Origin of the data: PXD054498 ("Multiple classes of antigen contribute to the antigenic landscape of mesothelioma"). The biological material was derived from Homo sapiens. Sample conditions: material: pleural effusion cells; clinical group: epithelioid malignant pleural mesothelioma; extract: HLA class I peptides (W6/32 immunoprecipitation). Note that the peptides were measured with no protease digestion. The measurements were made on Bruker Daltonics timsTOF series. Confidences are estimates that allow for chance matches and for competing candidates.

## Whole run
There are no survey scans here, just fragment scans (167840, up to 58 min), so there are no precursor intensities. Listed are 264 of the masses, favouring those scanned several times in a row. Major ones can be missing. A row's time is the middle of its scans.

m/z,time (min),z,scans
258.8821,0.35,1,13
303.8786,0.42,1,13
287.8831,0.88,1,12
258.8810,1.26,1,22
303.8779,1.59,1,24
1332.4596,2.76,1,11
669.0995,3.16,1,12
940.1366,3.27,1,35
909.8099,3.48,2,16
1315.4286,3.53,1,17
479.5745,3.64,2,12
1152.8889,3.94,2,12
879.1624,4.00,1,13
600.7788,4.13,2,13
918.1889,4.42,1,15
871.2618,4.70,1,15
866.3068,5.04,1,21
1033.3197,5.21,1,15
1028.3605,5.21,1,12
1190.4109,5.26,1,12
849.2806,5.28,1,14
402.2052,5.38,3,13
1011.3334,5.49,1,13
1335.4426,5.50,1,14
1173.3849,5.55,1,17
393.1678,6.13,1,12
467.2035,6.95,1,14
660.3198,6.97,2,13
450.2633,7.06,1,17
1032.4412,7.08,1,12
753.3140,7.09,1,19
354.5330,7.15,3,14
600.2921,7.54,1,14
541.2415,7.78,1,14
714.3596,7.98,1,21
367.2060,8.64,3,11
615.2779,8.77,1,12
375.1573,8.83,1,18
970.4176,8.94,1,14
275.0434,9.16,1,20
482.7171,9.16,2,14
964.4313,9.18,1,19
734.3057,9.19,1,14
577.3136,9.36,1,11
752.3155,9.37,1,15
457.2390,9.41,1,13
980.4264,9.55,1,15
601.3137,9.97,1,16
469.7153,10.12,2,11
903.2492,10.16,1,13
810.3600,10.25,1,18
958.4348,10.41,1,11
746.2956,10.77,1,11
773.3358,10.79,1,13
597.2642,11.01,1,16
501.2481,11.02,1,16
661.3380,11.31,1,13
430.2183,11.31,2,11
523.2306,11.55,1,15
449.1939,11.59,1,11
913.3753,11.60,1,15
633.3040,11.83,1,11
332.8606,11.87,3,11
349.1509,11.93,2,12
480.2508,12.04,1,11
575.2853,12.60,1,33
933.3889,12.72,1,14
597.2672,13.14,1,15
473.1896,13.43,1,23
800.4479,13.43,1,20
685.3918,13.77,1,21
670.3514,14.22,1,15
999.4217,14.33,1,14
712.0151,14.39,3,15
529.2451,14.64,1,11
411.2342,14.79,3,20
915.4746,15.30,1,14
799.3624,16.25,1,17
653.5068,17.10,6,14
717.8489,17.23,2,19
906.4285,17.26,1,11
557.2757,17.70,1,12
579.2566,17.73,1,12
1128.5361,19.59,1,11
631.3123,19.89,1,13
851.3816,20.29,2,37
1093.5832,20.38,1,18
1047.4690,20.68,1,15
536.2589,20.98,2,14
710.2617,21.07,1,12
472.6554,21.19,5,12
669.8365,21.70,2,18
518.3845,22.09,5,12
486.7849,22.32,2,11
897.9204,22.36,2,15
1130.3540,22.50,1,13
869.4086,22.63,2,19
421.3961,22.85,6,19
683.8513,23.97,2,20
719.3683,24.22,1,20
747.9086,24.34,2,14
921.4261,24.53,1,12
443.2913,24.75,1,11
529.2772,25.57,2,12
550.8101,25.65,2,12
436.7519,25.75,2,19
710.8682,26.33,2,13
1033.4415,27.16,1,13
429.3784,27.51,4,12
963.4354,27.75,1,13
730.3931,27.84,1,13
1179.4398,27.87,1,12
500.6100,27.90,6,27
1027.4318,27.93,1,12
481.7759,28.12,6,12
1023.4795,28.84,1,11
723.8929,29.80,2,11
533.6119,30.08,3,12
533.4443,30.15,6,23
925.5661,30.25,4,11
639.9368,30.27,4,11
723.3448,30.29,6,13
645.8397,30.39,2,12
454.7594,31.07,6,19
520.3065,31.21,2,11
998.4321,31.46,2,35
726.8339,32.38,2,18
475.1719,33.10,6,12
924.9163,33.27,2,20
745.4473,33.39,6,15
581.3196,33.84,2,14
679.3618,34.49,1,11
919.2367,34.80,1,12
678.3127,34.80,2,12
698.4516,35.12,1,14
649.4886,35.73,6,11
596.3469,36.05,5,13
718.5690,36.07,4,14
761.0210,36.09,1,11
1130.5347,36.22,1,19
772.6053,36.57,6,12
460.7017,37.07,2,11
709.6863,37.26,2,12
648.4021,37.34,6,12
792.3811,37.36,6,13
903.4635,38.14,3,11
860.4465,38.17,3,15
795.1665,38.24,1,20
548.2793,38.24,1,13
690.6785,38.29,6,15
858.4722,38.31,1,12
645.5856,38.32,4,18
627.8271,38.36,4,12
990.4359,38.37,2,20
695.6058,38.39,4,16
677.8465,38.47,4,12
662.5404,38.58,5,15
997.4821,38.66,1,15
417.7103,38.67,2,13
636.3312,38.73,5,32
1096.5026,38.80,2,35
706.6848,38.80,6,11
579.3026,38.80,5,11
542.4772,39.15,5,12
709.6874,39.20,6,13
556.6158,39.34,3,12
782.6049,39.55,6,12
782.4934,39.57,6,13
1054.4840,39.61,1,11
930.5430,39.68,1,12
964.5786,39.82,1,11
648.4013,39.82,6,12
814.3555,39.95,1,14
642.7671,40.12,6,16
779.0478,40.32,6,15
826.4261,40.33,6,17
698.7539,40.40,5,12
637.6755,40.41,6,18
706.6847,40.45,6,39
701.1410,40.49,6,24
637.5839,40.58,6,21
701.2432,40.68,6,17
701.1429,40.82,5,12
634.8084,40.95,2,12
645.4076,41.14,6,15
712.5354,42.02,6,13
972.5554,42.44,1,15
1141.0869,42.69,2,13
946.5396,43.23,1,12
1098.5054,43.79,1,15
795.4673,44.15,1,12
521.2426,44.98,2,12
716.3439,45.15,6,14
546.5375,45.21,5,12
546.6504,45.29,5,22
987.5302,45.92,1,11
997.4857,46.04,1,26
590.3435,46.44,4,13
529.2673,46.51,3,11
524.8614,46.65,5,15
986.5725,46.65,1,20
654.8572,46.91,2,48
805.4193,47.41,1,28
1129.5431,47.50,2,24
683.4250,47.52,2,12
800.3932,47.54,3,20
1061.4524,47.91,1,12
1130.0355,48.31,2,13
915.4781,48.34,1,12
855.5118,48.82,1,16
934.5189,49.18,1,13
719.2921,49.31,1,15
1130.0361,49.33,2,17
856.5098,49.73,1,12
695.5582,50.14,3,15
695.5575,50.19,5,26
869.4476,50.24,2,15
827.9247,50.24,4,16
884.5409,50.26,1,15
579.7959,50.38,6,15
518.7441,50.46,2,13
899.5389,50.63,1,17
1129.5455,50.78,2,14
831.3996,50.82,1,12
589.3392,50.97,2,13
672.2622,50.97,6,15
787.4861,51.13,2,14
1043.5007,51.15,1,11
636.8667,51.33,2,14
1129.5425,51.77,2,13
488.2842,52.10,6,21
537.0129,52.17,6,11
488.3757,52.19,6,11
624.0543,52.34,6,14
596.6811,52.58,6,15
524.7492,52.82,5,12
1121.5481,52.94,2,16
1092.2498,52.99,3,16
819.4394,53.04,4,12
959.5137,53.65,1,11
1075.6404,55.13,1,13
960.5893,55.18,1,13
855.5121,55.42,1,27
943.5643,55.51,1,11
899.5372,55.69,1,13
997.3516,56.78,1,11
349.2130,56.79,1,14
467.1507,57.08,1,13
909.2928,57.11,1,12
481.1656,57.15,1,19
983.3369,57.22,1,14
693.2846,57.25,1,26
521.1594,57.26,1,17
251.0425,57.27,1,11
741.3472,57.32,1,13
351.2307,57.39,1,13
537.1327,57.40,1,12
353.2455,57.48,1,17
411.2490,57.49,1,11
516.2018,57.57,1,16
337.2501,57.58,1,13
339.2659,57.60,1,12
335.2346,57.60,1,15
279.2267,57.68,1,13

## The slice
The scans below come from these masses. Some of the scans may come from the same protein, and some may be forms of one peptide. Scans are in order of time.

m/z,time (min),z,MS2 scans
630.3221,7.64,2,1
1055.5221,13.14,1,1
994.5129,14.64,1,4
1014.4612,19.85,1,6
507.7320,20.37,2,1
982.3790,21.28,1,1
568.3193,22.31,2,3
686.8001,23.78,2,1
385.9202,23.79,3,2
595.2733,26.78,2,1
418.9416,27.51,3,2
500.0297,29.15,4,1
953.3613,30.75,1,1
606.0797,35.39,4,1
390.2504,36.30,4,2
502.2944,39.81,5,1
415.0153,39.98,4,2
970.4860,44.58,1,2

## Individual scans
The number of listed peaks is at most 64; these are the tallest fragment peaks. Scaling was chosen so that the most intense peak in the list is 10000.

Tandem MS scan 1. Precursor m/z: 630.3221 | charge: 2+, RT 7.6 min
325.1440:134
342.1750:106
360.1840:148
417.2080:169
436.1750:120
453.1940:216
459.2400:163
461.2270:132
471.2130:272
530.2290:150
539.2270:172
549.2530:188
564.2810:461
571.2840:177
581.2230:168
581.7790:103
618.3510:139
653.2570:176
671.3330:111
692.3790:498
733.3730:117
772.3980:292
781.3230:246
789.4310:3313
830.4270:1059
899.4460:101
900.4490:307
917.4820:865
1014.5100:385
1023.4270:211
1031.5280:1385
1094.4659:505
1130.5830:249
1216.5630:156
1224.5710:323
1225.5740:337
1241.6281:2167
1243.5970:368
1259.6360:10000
Labelled peaks: 417.2080 [y_3 +NQR] | 564.2810 [y_4 +F] | 692.3790 [y_5 +K] | 789.4310 [y_6 +P] | 917.4820 [y_7 +Q] | 459.2400 [y_7^2] | 1031.5280 [y_8 +N] | 1130.5830 [y_9 +V] | 471.2130 [b_4] | 772.3980 [y_6-NH3] | 900.4490 [y_7-NH3] | 1014.5100 [y_8-NH3] | 325.1440 [b_3-H2O] | 453.1940 [b_4-H2O] | 1259.6360 [parent] | 342.1750 [int(VNQ)]
Top candidate: EVNQPKFNQR
P(correct): 99%

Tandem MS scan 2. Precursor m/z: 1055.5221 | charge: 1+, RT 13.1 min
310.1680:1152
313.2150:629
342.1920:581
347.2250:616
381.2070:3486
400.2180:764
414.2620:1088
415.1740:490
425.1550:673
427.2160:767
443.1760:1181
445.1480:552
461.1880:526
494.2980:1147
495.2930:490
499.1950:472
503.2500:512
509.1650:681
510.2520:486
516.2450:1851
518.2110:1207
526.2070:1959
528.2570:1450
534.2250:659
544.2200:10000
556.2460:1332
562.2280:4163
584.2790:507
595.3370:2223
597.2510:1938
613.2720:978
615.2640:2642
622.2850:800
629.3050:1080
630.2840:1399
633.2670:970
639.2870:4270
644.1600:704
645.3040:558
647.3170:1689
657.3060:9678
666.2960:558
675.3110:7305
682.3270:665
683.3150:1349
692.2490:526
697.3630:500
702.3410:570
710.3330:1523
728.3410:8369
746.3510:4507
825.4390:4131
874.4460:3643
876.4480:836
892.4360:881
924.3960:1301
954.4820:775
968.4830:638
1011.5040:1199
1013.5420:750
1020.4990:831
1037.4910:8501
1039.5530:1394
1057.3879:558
Labelled peaks: 310.1680 [y_2 +KY] | 381.2070 [y_3 +A] | 494.2980 [y_4 +I] | 595.3370 [y_5 +T] | 825.4390 [y_7 +TE] | 954.4820 [y_8 +E] | 461.1880 [b_4] | 562.2280 [b_5 +T] | 675.3110 [b_6 +I] | 746.3510 [b_7 +A] | 874.4460 [b_8 +K] | 443.1760 [b_4-H2O] | 544.2200 [b_5-H2O] | 657.3060 [b_6-H2O] | 728.3410 [b_7-H2O] | 647.3170 [a_6] | 1037.4910 [parent-H2O] | 414.2620 [int(TIAK)] | 495.2930 [y_4 13C]
Top candidate: TETETIAKY
P(correct): 99%

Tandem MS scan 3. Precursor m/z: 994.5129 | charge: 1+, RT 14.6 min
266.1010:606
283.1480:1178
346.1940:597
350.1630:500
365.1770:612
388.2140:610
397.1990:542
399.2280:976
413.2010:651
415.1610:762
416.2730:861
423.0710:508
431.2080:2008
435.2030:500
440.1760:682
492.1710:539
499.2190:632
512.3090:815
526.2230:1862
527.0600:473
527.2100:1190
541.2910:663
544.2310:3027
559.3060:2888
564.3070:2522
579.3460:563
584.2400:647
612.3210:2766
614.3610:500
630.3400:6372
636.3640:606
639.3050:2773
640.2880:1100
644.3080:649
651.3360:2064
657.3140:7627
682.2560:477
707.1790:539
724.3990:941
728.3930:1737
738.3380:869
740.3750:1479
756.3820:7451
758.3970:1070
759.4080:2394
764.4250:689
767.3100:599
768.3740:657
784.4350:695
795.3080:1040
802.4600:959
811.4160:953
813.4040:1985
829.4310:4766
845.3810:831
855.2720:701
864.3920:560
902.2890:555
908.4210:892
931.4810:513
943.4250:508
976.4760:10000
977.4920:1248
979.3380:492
Labelled peaks: 365.1770 [y_3 +QAF] | 564.3070 [y_5 +KA] | 651.3360 [y_6 +S] | 764.4250 [y_7 +I] | 431.2080 [b_4] | 559.3060 [b_5 +K] | 630.3400 [b_6 +A] | 758.3970 [b_7 +Q] | 829.4310 [b_8 +A] | 413.2010 [b_4-H2O] | 541.2910 [b_5-H2O] | 612.3210 [b_6-H2O] | 740.3750 [b_7-H2O] | 811.4160 [b_8-H2O] | 977.4920 [parent-NH3] | 399.2280 [int(KAQA)]
Top candidate: ETISKAQAF
P(correct): 99%

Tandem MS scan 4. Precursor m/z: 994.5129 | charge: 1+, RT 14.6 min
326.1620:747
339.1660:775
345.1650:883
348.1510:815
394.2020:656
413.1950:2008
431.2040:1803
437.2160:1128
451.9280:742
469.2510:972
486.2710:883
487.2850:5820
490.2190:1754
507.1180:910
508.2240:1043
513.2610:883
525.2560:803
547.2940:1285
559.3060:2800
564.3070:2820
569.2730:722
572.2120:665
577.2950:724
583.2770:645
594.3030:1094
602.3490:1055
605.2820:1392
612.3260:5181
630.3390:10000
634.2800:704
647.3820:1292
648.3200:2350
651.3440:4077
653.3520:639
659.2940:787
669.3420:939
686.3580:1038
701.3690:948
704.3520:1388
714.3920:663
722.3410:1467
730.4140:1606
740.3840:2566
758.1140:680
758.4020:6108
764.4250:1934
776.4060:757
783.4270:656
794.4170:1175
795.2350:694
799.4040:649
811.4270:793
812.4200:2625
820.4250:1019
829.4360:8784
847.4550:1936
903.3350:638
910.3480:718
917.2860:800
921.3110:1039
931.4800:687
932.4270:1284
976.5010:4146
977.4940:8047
Same precursor as scan 3 and at about the same time. Shared peaks include that scan's b_4, b_5, b_6, b_7, b_8, y_5, y_6 and y_7.
Labelled peaks: 564.3070 [y_5] | 651.3440 [y_6 +S] | 764.4250 [y_7 +I] | 431.2040 [b_4] | 559.3060 [b_5 +K] | 630.3390 [b_6 +A] | 758.4020 [b_7 +Q] | 829.4360 [b_8 +A] | 547.2940 [y_5-NH3] | 847.4550 [y_8-H2O] | 413.1950 [b_4-H2O] | 612.3260 [b_6-H2O] | 740.3840 [b_7-H2O] | 811.4270 [b_8-H2O] | 812.4200 [b_8-NH3] | 602.3490 [a_6] | 730.4140 [a_7] | 976.5010 [parent-H2O] | 977.4940 [parent-NH3]
Top candidate: ETISKAQAF
P(correct): 99%

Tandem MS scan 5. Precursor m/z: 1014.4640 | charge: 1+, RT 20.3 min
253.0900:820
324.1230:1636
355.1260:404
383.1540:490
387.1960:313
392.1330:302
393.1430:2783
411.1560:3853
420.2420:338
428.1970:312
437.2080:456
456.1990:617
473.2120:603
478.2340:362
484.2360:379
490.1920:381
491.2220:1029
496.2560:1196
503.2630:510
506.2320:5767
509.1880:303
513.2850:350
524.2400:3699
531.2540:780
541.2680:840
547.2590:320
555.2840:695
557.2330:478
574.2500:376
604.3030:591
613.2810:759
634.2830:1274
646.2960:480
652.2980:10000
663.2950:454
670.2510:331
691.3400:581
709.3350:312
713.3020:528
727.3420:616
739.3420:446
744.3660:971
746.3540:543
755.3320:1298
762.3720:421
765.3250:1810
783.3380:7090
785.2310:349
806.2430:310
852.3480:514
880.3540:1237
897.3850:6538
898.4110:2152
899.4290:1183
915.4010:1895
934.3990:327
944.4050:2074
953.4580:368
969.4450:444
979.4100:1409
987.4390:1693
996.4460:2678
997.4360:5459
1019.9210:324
Labelled peaks: 491.2220 [y_4] | 604.3030 [y_5 +I] | 691.3400 [y_6 +S] | 762.3720 [y_7 +A] | 899.4290 [y_8 +H] | 253.0900 [b_2 +DH] | 324.1230 [b_3 +A] | 411.1560 [b_4 +S] | 524.2400 [b_5 +I] | 652.2980 [b_6 +Q] | 783.3380 [b_7 +M] | 897.3850 [b_8 +N] | 473.2120 [y_4-H2O] | 744.3660 [y_7-H2O] | 393.1430 [b_4-H2O] | 506.2320 [b_5-H2O] | 634.2830 [b_6-H2O] | 765.3250 [b_7-H2O] | 880.3540 [b_8-NH3] | 755.3320 [a_7] | 996.4460 [parent-H2O] | 997.4360 [parent-NH3]
Top candidate: DHASIQMNV
P(correct): 99%

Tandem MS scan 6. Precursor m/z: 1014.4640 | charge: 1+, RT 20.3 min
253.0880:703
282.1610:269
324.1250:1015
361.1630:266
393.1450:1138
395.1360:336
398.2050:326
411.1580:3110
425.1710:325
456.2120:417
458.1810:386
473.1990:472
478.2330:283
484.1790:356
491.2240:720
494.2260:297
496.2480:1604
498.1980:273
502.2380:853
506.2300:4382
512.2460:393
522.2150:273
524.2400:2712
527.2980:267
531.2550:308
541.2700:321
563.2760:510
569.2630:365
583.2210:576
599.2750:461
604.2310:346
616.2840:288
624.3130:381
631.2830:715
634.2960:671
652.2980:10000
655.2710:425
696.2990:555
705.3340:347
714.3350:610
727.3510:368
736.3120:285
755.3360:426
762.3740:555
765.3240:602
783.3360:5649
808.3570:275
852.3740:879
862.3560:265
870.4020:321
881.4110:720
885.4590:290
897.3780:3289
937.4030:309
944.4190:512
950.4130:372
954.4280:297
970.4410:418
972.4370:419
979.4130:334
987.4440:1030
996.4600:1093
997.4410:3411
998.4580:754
The same precursor as scan 5 and at about the same time. Recurring here: scan 5's b_3, b_4, b_5, b_6, b_7, b_8, y_4 and y_7.
Labelled peaks: 491.2240 [y_4] | 762.3740 [y_7 +ASI] | 253.0880 [b_2 +DH] | 324.1250 [b_3 +A] | 411.1580 [b_4 +S] | 524.2400 [b_5 +I] | 652.2980 [b_6 +Q] | 783.3360 [b_7 +M] | 897.3780 [b_8 +N] | 393.1450 [b_4-H2O] | 506.2300 [b_5-H2O] | 765.3240 [b_7-H2O] | 496.2480 [a_5] | 755.3360 [a_7]
Top candidate: DHASIQMNV
P(correct): 99%

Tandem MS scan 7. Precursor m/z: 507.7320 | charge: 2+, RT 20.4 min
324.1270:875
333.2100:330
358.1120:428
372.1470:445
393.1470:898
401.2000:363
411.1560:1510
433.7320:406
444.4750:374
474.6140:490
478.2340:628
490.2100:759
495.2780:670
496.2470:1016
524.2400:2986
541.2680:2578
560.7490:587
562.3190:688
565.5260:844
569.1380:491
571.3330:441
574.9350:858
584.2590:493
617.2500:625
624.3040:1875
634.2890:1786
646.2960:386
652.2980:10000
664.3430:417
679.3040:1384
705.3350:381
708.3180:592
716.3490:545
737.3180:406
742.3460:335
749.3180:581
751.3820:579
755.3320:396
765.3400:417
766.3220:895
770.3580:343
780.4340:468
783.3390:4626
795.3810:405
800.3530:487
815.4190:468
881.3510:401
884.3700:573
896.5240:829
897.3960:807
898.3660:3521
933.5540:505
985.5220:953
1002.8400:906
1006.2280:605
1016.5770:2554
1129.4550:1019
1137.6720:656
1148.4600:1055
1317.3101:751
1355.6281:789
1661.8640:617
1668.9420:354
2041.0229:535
The same neutral mass as scan 5, at another charge and at about the same time. Shared peaks include that scan's b_3, b_4, b_5, b_6 and b_7.
Labelled peaks: 324.1270 [b_3 +DHA] | 411.1560 [b_4 +S] | 524.2400 [b_5 +I] | 652.2980 [b_6 +Q] | 783.3390 [b_7 +M] | 393.1470 [b_4-H2O] | 634.2890 [b_6-H2O] | 496.2470 [a_5] | 624.3040 [a_6] | 755.3320 [a_7]
Top candidate: DHASIQMNV
P(correct): 99%

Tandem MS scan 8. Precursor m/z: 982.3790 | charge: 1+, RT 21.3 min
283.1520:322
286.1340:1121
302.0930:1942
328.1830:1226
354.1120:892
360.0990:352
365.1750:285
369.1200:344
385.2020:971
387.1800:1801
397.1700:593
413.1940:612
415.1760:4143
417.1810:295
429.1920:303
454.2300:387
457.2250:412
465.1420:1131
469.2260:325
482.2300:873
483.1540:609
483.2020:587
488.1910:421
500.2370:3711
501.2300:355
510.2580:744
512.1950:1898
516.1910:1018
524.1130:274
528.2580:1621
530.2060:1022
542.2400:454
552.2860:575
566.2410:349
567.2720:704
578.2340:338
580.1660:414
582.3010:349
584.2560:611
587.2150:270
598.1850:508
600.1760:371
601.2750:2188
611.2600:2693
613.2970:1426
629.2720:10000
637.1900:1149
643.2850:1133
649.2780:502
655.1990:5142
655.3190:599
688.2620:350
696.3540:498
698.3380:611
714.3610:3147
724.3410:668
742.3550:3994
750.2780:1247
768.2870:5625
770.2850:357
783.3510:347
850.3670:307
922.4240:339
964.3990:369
Labelled peaks: 768.2870 [y_7] | 286.1340 [b_3 +DVA] | 415.1760 [b_4 +E] | 530.2060 [b_5 +D] | 643.2850 [b_6 +L] | 750.2780 [y_7-H2O] | 397.1700 [b_4-H2O] | 512.1950 [b_5-H2O] | 387.1800 [a_4] | 964.3990 [parent-H2O] | 429.1920 [int(AEDL)]
Top candidate: DVAEDLCSM
P(correct): 95%

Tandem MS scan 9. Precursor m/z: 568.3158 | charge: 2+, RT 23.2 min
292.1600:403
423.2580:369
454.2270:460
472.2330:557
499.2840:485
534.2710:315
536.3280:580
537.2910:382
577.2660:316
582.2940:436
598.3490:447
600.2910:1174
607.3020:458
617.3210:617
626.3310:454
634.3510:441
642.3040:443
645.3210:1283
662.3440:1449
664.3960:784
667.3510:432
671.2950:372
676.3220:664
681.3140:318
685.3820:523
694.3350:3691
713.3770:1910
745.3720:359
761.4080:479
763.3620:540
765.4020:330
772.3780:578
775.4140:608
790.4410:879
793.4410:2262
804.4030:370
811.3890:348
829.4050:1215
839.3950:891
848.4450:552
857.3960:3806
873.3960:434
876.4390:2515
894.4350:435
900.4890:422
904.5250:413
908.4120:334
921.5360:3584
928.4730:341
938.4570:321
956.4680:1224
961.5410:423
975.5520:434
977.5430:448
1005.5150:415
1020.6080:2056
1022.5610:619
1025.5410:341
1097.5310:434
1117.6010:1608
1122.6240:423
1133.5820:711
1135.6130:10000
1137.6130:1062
Labelled peaks: 423.2580 [y_3 +YKL] | 664.3960 [y_5 +QI] | 793.4410 [y_6 +E] | 921.5360 [y_7 +K] | 1020.6080 [y_8 +V] | 472.2330 [b_4] | 600.2910 [b_5 +Q] | 713.3770 [b_6 +I] | 876.4390 [b_7 +Y] | 775.4140 [y_6-H2O] | 904.5250 [y_7-NH3] | 454.2270 [b_4-H2O] | 582.2940 [b_5-H2O] | 685.3820 [a_6] | 848.4450 [a_7] | 1135.6130 [parent] | 499.2840 [int(KEQI)]
Top candidate: DVKEQIYKL
P(correct): 99%

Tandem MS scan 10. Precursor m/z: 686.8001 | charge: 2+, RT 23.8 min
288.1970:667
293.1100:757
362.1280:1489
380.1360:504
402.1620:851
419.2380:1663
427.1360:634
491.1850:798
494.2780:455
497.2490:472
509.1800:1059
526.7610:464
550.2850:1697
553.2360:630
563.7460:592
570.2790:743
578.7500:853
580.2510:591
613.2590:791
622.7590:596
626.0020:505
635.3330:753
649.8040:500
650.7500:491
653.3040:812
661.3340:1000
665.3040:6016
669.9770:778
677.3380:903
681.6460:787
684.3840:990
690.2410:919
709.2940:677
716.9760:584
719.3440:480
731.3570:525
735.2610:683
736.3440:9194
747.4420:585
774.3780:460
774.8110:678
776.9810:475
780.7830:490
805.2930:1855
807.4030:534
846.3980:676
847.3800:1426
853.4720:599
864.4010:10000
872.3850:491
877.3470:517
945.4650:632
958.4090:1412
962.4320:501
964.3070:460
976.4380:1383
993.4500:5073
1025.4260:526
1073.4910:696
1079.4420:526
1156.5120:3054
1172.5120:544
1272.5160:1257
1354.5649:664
Labelled peaks: 288.1970 [y_2 +LR] | 419.2380 [y_3 +M] | 550.2850 [y_4 +M] | 665.3040 [y_5 +D] | 736.3440 [y_6 +A] | 864.4010 [y_7 +Q] | 993.4500 [y_8 +E] | 1156.5120 [y_9 +Y] | 578.7500 [y_9^2] | 380.1360 [b_3 +ESY] | 509.1800 [b_4 +E] | 719.3440 [y_6-NH3] | 846.3980 [y_7-H2O] | 847.3800 [y_7-NH3] | 976.4380 [y_8-NH3] | 613.2590 [y_10-H2O^2] | 362.1280 [b_3-H2O] | 491.1850 [b_4-H2O] | 690.2410 [b_6-H2O] | 805.2930 [b_7-H2O] | 293.1100 [int(YE)]
Top candidate: ESYEQADMMLR
P(correct): 90%

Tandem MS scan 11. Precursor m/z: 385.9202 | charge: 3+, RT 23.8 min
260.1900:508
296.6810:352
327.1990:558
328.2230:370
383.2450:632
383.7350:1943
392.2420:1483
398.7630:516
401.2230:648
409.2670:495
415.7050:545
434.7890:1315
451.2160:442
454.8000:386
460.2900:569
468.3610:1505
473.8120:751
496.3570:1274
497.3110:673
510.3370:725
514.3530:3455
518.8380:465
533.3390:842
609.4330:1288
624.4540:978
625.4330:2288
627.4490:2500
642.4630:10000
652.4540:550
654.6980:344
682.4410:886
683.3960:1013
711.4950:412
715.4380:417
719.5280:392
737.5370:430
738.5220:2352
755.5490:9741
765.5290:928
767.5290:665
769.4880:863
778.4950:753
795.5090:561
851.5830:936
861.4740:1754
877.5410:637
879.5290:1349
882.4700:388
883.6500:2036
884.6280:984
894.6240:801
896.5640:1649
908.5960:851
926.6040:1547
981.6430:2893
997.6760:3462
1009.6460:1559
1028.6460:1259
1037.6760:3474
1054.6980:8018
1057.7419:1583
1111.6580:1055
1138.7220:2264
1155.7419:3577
Labelled peaks: 260.1900 [y_2 +LK] | 642.4630 [y_5 +LRI] | 755.5490 [y_6 +I] | 883.6500 [y_7 +K] | 997.6760 [y_8 +N] | 1054.6980 [y_9 +G] | 401.2230 [b_4] | 392.2420 [b_7^2 +ILR] | 896.5640 [b_8 +I] | 1009.6460 [b_9 +L] | 625.4330 [y_5-NH3] | 738.5220 [y_6-NH3] | 1037.6760 [y_9-NH3] | 383.2450 [b_7-H2O^2] | 383.7350 [b_7-NH3^2] | 879.5290 [b_8-NH3] | 981.6430 [a_9] | 1155.7419 [parent] | 496.3570 [int(ILRI)]
Top candidate: TGNKILRILK
P(correct): 99%

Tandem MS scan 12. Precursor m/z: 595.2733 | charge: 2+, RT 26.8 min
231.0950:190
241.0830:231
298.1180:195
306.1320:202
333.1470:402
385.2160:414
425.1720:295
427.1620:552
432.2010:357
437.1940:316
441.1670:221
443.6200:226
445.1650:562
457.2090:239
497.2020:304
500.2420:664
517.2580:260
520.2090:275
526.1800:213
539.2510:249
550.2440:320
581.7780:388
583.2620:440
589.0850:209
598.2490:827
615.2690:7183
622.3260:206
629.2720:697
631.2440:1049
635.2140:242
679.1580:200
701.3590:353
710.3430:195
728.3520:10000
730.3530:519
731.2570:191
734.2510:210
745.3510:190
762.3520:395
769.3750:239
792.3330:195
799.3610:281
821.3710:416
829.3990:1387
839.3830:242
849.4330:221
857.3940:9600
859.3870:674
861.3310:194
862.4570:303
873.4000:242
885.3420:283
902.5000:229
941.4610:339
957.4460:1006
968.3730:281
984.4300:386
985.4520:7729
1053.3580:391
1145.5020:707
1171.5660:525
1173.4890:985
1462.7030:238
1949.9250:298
Labelled peaks: 385.2160 [b_3 +REV] | 500.2420 [b_4 +D] | 615.2690 [b_5 +D] | 728.3520 [b_6 +L] | 857.3940 [b_7 +E] | 985.4520 [b_8 +Q] | 445.1650 [y_3-NH3] | 710.3430 [b_6-H2O] | 839.3830 [b_7-H2O] | 829.3990 [a_7] | 957.4460 [a_8]
Top candidate: REVDDLEQW
P(correct): 90%

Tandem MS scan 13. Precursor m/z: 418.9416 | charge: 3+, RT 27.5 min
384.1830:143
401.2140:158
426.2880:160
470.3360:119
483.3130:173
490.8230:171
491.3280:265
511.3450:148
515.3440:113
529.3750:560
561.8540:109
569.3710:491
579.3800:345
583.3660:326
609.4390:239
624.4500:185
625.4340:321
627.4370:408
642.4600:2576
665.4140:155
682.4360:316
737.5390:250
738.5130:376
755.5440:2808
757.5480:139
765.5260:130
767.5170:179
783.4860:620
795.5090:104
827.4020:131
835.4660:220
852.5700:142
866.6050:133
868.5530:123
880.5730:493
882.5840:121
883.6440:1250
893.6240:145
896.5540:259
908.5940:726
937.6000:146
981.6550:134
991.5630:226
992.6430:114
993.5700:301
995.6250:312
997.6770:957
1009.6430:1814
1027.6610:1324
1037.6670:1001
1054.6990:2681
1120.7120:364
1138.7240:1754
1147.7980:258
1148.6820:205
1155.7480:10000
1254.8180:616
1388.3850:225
Against scan 11, this peptide measures about 99.06 Da heavier. The peaks in common include that scan's y_5, y_6, y_7, y_8 and y_9. Moved by the same mass: scan 11's b_8 to 995.6250 (b_9 here).
Labelled peaks: 529.3750 [y_4] | 642.4600 [y_5 +L] | 755.5440 [y_6 +I] | 883.6440 [y_7 +K] | 997.6770 [y_8 +N] | 1054.6990 [y_9 +G] | 1155.7480 [y_10 +T] | 995.6250 [b_9] | 625.4340 [y_5-NH3] | 738.5130 [y_6-NH3] | 866.6050 [y_7-NH3] | 1037.6670 [y_9-NH3] | 1138.7240 [y_10-NH3] | 569.3710 [y_10-H2O^2] | 1254.8180 [parent] | 401.2140 [int(TGNK)]
Top candidate: VTGNKILRILK
P(correct): 99%

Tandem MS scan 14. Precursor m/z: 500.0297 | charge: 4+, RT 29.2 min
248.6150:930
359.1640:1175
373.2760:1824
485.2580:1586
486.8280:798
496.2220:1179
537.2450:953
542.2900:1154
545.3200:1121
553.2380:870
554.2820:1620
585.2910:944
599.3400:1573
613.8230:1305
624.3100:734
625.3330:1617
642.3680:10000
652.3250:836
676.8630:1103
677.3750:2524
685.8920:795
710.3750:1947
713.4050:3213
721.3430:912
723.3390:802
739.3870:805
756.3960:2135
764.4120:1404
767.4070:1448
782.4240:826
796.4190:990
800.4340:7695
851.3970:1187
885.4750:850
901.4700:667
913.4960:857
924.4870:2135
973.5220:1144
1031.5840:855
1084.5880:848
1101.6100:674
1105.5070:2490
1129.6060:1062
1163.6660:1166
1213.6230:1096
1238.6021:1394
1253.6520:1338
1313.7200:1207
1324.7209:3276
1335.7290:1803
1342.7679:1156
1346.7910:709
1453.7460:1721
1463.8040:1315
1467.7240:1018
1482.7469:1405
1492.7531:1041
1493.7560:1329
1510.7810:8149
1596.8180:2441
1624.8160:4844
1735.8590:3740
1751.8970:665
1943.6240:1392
Labelled peaks: 373.2760 [y_3 +KIL] | 359.1640 [b_3 +RDS] | 496.2220 [b_4 +H] | 248.6150 [b_4^2] | 553.2380 [b_5 +G] | 652.3250 [b_6 +V] | 723.3390 [b_7 +A] | 851.3970 [b_8 +Q] | 1253.6520 [b_11 +VRF] | 676.8630 [b_12^2 +V] | 1453.7460 [b_13 +T] | 485.2580 [b_13^3] | 1510.7810 [b_14 +G] | 1624.8160 [b_15 +N] | 542.2900 [b_15^3] | 1492.7531 [b_14-H2O] | 1493.7560 [b_14-NH3] | 1735.8590 [b_16-NH3] | 924.4870 [b_17-H2O^2] | 624.3100 [a_6] | 1596.8180 [a_15]
Top candidate: RDSHGVAQVRFVTGNKIL
P(correct): 99%

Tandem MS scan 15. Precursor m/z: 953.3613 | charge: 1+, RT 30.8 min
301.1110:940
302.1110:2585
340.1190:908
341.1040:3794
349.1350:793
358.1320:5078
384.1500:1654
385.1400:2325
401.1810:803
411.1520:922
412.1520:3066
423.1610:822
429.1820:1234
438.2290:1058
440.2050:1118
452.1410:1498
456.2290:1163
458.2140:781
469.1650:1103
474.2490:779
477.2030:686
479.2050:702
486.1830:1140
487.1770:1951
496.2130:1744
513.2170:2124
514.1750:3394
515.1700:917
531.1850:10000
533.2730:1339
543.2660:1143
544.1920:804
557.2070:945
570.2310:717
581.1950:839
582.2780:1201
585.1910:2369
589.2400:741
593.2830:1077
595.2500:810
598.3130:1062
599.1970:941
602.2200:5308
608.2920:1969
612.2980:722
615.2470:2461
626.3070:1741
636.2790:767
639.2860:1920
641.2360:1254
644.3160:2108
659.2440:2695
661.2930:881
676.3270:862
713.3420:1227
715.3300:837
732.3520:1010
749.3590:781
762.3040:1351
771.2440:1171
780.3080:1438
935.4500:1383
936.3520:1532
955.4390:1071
Labelled peaks: 780.3080 [y_7] | 302.1110 [b_2 +(ac)-MQ] | 531.1850 [b_4 +ND] | 602.2200 [b_5 +A] | 659.2440 [b_6 +G] | 762.3040 [y_7-H2O] | 585.1910 [b_5-NH3] | 641.2360 [b_6-H2O] | 771.2440 [b_7-NH3] | 936.3520 [parent-NH3] | 301.1110 [int(NDA)] | 358.1320 [int(QND)]
Top candidate: (ac)-MQNDAGEF
P(correct): 99%

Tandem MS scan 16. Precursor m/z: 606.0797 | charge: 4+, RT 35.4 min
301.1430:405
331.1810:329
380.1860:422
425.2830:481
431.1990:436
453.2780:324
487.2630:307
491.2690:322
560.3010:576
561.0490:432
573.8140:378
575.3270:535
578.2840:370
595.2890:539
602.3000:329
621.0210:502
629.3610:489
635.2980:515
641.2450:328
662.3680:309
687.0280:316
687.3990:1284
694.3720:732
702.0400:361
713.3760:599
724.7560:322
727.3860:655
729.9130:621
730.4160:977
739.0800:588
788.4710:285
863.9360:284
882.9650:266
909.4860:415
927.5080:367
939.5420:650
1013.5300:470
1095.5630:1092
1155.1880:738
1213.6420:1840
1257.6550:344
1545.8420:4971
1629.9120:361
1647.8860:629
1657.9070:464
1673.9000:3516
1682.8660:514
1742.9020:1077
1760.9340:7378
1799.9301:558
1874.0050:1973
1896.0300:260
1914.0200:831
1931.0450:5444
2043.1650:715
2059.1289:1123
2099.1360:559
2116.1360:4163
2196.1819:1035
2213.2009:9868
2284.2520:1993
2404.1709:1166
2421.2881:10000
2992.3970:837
Labelled peaks: 694.3720 [y_11^2] | 729.9130 [y_12^2 +A] | 1545.8420 [y_13 +S] | 1673.9000 [y_14 +Q] | 1760.9340 [y_15 +S] | 1874.0050 [y_16 +L] | 1931.0450 [y_17 +G] | 2059.1289 [y_18 +K] | 687.0280 [y_18^3] | 2116.1360 [y_19 +G] | 2213.2009 [y_20 +P] | 2284.2520 [y_21 +A] | 491.2690 [b_5] | 331.1810 [b_7^2 +GL] | 702.0400 [b_20^3] | 1257.6550 [y_10-NH3] | 1742.9020 [y_15-H2O] | 1914.0200 [y_17-NH3] | 2099.1360 [y_19-NH3] | 2196.1819 [y_20-NH3] | 730.4160 [b_8-H2O] | 2421.2881 [parent] | 453.2780 [int(PGKGL)]
Top candidate: HAPGKGLSQSALPYRRSVPTWL
P(correct): 99%

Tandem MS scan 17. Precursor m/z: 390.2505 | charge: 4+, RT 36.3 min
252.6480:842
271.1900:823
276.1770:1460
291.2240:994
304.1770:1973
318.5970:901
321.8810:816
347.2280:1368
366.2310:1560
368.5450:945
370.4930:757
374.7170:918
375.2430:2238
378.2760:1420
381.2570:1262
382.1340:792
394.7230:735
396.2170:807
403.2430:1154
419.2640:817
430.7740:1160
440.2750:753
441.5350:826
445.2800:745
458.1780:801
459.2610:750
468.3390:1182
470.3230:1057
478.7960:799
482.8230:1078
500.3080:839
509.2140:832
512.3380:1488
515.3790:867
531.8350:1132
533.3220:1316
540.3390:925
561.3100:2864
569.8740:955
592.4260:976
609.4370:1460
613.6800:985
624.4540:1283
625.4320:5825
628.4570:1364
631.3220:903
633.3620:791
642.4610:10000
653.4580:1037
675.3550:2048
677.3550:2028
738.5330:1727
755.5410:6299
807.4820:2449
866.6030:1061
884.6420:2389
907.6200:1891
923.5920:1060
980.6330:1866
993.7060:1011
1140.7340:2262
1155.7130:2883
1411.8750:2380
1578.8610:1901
Compared with scan 11, this peptide measures about 402.23 Da heavier. Recurring here: that scan's y_5 and y_6. Moved by the same mass: that scan's b_9 to 1411.8750 (b_12 here).
Labelled peaks: 642.4610 [y_5] | 755.5410 [y_6 +I] | 378.2760 [y_6^2] | 304.1770 [b_2 +RF] | 403.2430 [b_3 +V] | 252.6480 [b_4^2 +T] | 561.3100 [b_5 +G] | 675.3550 [b_6 +N] | 1411.8750 [b_12] | 625.4320 [y_5-NH3] | 866.6030 [y_7-NH3] | 569.8740 [y_10-NH3^2] | 276.1770 [a_2] | 375.2430 [a_3] | 533.3220 [a_5]
Top candidate: RFVTGNKILRILK
P(correct): 99%

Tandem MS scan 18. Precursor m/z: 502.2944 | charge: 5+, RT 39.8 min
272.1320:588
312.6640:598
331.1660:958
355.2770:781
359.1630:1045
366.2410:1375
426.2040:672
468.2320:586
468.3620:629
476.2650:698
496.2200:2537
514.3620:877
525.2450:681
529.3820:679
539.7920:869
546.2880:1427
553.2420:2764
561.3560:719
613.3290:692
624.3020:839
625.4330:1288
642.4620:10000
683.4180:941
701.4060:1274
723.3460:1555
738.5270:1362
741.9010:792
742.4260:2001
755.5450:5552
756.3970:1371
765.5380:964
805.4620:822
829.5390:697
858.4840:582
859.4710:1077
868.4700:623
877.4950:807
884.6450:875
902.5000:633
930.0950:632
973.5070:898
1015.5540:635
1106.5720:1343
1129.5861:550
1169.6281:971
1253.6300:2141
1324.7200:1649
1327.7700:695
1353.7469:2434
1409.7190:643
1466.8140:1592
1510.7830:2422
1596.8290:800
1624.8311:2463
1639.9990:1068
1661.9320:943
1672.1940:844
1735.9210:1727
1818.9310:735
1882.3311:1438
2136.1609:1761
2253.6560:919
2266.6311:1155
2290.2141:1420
Compared with scan 14, this peptide measures about 510.35 Da heavier. Recurring here: that scan's b_3, b_4, b_5, b_7, b_11, b_14 and b_15.
Labelled peaks: 529.3820 [y_4] | 642.4620 [y_5 +L] | 755.5450 [y_6 +I] | 272.1320 [b_2 +RD] | 359.1630 [b_3 +S] | 496.2200 [b_4 +H] | 553.2420 [b_5 +G] | 723.3460 [b_7 +VA] | 426.2040 [b_8^2 +Q] | 1106.5720 [b_10 +VR] | 1253.6300 [b_11 +F] | 1510.7830 [b_14 +VTG] | 1624.8311 [b_15 +N] | 625.4330 [y_5-NH3] | 738.5270 [y_6-NH3] | 1639.9990 [y_14-NH3] | 331.1660 [a_3] | 468.2320 [a_4] | 525.2450 [a_5] | 1596.8290 [a_15]
Top candidate: RDSHGVAQVRFVTGNKILRILK
P(correct): 99%

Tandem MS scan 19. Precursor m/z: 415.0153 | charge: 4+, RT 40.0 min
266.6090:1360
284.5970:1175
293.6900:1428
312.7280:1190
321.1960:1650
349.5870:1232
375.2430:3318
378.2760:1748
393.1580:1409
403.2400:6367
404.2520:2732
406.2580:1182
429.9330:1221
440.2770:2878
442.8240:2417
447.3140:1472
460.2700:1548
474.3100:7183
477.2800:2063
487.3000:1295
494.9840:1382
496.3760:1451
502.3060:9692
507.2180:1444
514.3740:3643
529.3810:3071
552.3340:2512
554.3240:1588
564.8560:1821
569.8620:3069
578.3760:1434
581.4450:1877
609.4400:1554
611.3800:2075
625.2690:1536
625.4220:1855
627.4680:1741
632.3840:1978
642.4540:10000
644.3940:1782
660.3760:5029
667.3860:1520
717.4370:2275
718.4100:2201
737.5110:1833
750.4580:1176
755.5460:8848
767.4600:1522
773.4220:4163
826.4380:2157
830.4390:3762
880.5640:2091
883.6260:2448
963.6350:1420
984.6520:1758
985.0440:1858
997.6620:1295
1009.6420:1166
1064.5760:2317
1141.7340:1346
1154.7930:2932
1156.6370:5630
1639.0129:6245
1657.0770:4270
Against scan 17, the neutral mass is about 99.06 Da heavier. Shared peaks include that scan's y_5, y_6 and y_6^2. Shifted by that mass: scan 17's b_2 to 403.2400 (b_3 here), b_3 to 502.3060 (b_4 here), b_5 to 660.3760 (b_6 here).
Labelled peaks: 529.3810 [y_4] | 642.4540 [y_5 +L] | 755.5460 [y_6 +I] | 378.2760 [y_6^2] | 883.6260 [y_7 +K] | 997.6620 [y_8 +N] | 578.3760 [y_10^2 +TG] | 403.2400 [b_3 +VRF] | 502.3060 [b_4 +V] | 660.3760 [b_6 +TG] | 564.8560 [b_10^2] | 625.4220 [y_5-NH3] | 569.8620 [y_10-NH3^2] | 375.2430 [a_3] | 474.3100 [a_4] | 632.3840 [a_6]
Top candidate: VRFVTGNKILRILK
P(correct): 99%

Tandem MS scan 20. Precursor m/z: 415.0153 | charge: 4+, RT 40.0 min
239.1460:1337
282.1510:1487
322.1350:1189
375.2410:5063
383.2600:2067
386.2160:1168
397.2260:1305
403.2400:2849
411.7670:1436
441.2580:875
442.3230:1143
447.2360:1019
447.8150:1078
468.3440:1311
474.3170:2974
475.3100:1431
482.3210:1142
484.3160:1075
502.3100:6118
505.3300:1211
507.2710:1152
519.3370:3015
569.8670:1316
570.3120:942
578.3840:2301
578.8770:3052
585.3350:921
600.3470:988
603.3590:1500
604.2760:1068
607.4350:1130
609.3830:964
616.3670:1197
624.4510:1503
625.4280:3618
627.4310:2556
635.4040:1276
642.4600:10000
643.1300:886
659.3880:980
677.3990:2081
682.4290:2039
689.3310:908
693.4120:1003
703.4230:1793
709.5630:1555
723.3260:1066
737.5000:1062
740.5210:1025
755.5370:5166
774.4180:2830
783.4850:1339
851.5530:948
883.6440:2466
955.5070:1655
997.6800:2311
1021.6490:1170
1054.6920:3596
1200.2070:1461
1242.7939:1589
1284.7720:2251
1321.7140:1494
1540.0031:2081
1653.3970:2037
The same precursor as scan 19 and at about the same time. Shared peaks include that scan's b_3, b_4, y_5, y_6, y_7, y_8 and y_10^2.
Labelled peaks: 642.4600 [y_5] | 755.5370 [y_6 +I] | 883.6440 [y_7 +K] | 442.3230 [y_7^2] | 997.6800 [y_8 +N] | 1054.6920 [y_9 +G] | 578.3840 [y_10^2 +T] | 403.2400 [b_3 +VRF] | 502.3100 [b_4 +V] | 603.3590 [b_5 +T] | 774.4180 [b_7 +GN] | 1284.7720 [b_11] | 625.4280 [y_5-NH3] | 519.3370 [y_9-NH3^2] | 569.8670 [y_10-NH3^2] | 1540.0031 [y_13-H2O] | 239.1460 [b_2-NH3] | 386.2160 [b_3-NH3] | 585.3350 [b_5-H2O] | 375.2410 [a_3] | 474.3170 [a_4] | 578.8770 [y_10^2 13C]
Top candidate: VRFVTGNKILRILK
P(correct): 99%

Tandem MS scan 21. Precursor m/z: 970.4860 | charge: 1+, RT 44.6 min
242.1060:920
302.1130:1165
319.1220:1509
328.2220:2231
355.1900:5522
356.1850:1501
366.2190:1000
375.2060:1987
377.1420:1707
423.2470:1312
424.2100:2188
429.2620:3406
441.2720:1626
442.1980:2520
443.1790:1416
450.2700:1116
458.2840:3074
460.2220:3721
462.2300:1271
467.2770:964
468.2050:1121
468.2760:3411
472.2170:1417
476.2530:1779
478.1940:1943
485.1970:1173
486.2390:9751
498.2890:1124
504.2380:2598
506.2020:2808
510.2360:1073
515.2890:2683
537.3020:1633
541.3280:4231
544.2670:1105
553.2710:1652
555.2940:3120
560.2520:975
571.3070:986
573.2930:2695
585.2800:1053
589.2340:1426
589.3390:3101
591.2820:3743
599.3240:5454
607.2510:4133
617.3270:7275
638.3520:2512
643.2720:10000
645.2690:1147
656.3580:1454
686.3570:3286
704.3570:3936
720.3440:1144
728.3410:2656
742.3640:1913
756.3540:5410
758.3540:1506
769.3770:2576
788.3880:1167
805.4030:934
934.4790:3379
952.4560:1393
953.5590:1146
Labelled peaks: 485.1970 [y_4] | 643.2720 [y_6 +TG] | 756.3540 [y_7 +I] | 328.2220 [b_3 +TLI] | 429.2620 [b_4 +T] | 617.3270 [b_6 +GM] | 704.3570 [b_7 +S] | 805.4030 [b_8 +T] | 468.2760 [b_5-H2O] | 599.3240 [b_6-H2O] | 686.3570 [b_7-H2O] | 589.3390 [a_6] | 952.4560 [parent-H2O] | 377.1420 [int(TGMS)]
Top candidate: TLITGMSTF
P(correct): 99%

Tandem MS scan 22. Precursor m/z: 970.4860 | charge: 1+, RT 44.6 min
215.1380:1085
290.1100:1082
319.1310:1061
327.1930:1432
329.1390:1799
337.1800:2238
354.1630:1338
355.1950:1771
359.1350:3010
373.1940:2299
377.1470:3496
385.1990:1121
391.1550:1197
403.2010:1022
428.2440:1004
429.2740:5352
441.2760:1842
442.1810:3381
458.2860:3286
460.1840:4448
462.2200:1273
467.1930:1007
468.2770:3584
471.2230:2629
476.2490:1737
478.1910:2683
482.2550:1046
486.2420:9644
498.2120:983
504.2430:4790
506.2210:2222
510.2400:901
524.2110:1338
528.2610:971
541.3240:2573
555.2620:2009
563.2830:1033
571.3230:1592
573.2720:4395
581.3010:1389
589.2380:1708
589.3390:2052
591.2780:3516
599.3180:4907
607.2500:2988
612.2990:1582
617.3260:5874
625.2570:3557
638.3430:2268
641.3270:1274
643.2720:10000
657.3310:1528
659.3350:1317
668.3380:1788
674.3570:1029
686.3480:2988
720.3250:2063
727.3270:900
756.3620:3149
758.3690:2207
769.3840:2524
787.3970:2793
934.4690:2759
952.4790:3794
Same precursor as scan 21 and at about the same time. The peaks in common include scan 21's b_6, y_6 and y_7.
Labelled peaks: 354.1630 [y_3 +STF] | 643.2720 [y_6 +TGM] | 756.3620 [y_7 +I] | 215.1380 [b_2 +TL] | 429.2740 [b_4 +IT] | 617.3260 [b_6 +GM] | 467.1930 [y_4-H2O] | 524.2110 [y_5-H2O] | 625.2570 [y_6-H2O] | 468.2770 [b_5-H2O] | 599.3180 [b_6-H2O] | 686.3480 [b_7-H2O] | 787.3970 [b_8-H2O] | 589.3390 [a_6] | 952.4790 [parent-H2O] | 290.1100 [int(TGM)] | 377.1470 [int(TGMS)] | 403.2010 [int(ITGM)]
Top candidate: TLITGMSTF
P(correct): 99%

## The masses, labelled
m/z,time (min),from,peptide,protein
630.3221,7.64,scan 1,EVNQPKFNQR,UPF2
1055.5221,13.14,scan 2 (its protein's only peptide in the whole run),TETETIAKY,VPS26A (rests on one peptide)
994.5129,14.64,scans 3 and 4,ETISKAQAF,ZFYVE16
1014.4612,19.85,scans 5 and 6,DHASIQMNV,RPS21
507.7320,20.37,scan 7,DHASIQMNV,RPS21
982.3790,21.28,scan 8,DVAEDLCSM,UPF2
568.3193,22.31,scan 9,DVKEQIYKL,RPS13
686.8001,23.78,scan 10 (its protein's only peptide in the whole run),ESYEQADMMLR,RNMT (rests on one peptide)
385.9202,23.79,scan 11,TGNKILRILK,RPS13
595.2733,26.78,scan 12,REVDDLEQW,-
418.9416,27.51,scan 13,VTGNKILRILK,RPS13
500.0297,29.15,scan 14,RDSHGVAQVRFVTGNKIL,RPS13
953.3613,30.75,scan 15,(ac)-MQNDAGEF,RPS21
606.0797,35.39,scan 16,HAPGKGLSQSALPYRRSVPTWL,RPS13
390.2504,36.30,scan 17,RFVTGNKILRILK,RPS13
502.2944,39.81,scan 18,RDSHGVAQVRFVTGNKILRILK,RPS13
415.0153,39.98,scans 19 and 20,VRFVTGNKILRILK,RPS13
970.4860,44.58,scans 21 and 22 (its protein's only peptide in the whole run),TLITGMSTF,SLCO4A1 (rests on one peptide)

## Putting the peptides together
- Scans 1 and 8: 2 peptides of Regulator of nonsense transcripts 2 (UPF2, Q9HAU5). These scans cover residues 635-643 and 858-867 of its 1272 residues.
- Scans 5, 6, 7 and 15: 2 peptides of Small ribosomal subunit protein eS21 (RPS21, P63220). These scans cover residues 1-8 and 28-36 of its 83 residues.
- Scans 9, 11, 13, 14, 16, 17, 18, 19 and 20: 8 peptides of Small ribosomal subunit protein uS15 (RPS13, P62277). These scans cover residues 5-26, 32-40 and 55-76 of its 151 residues.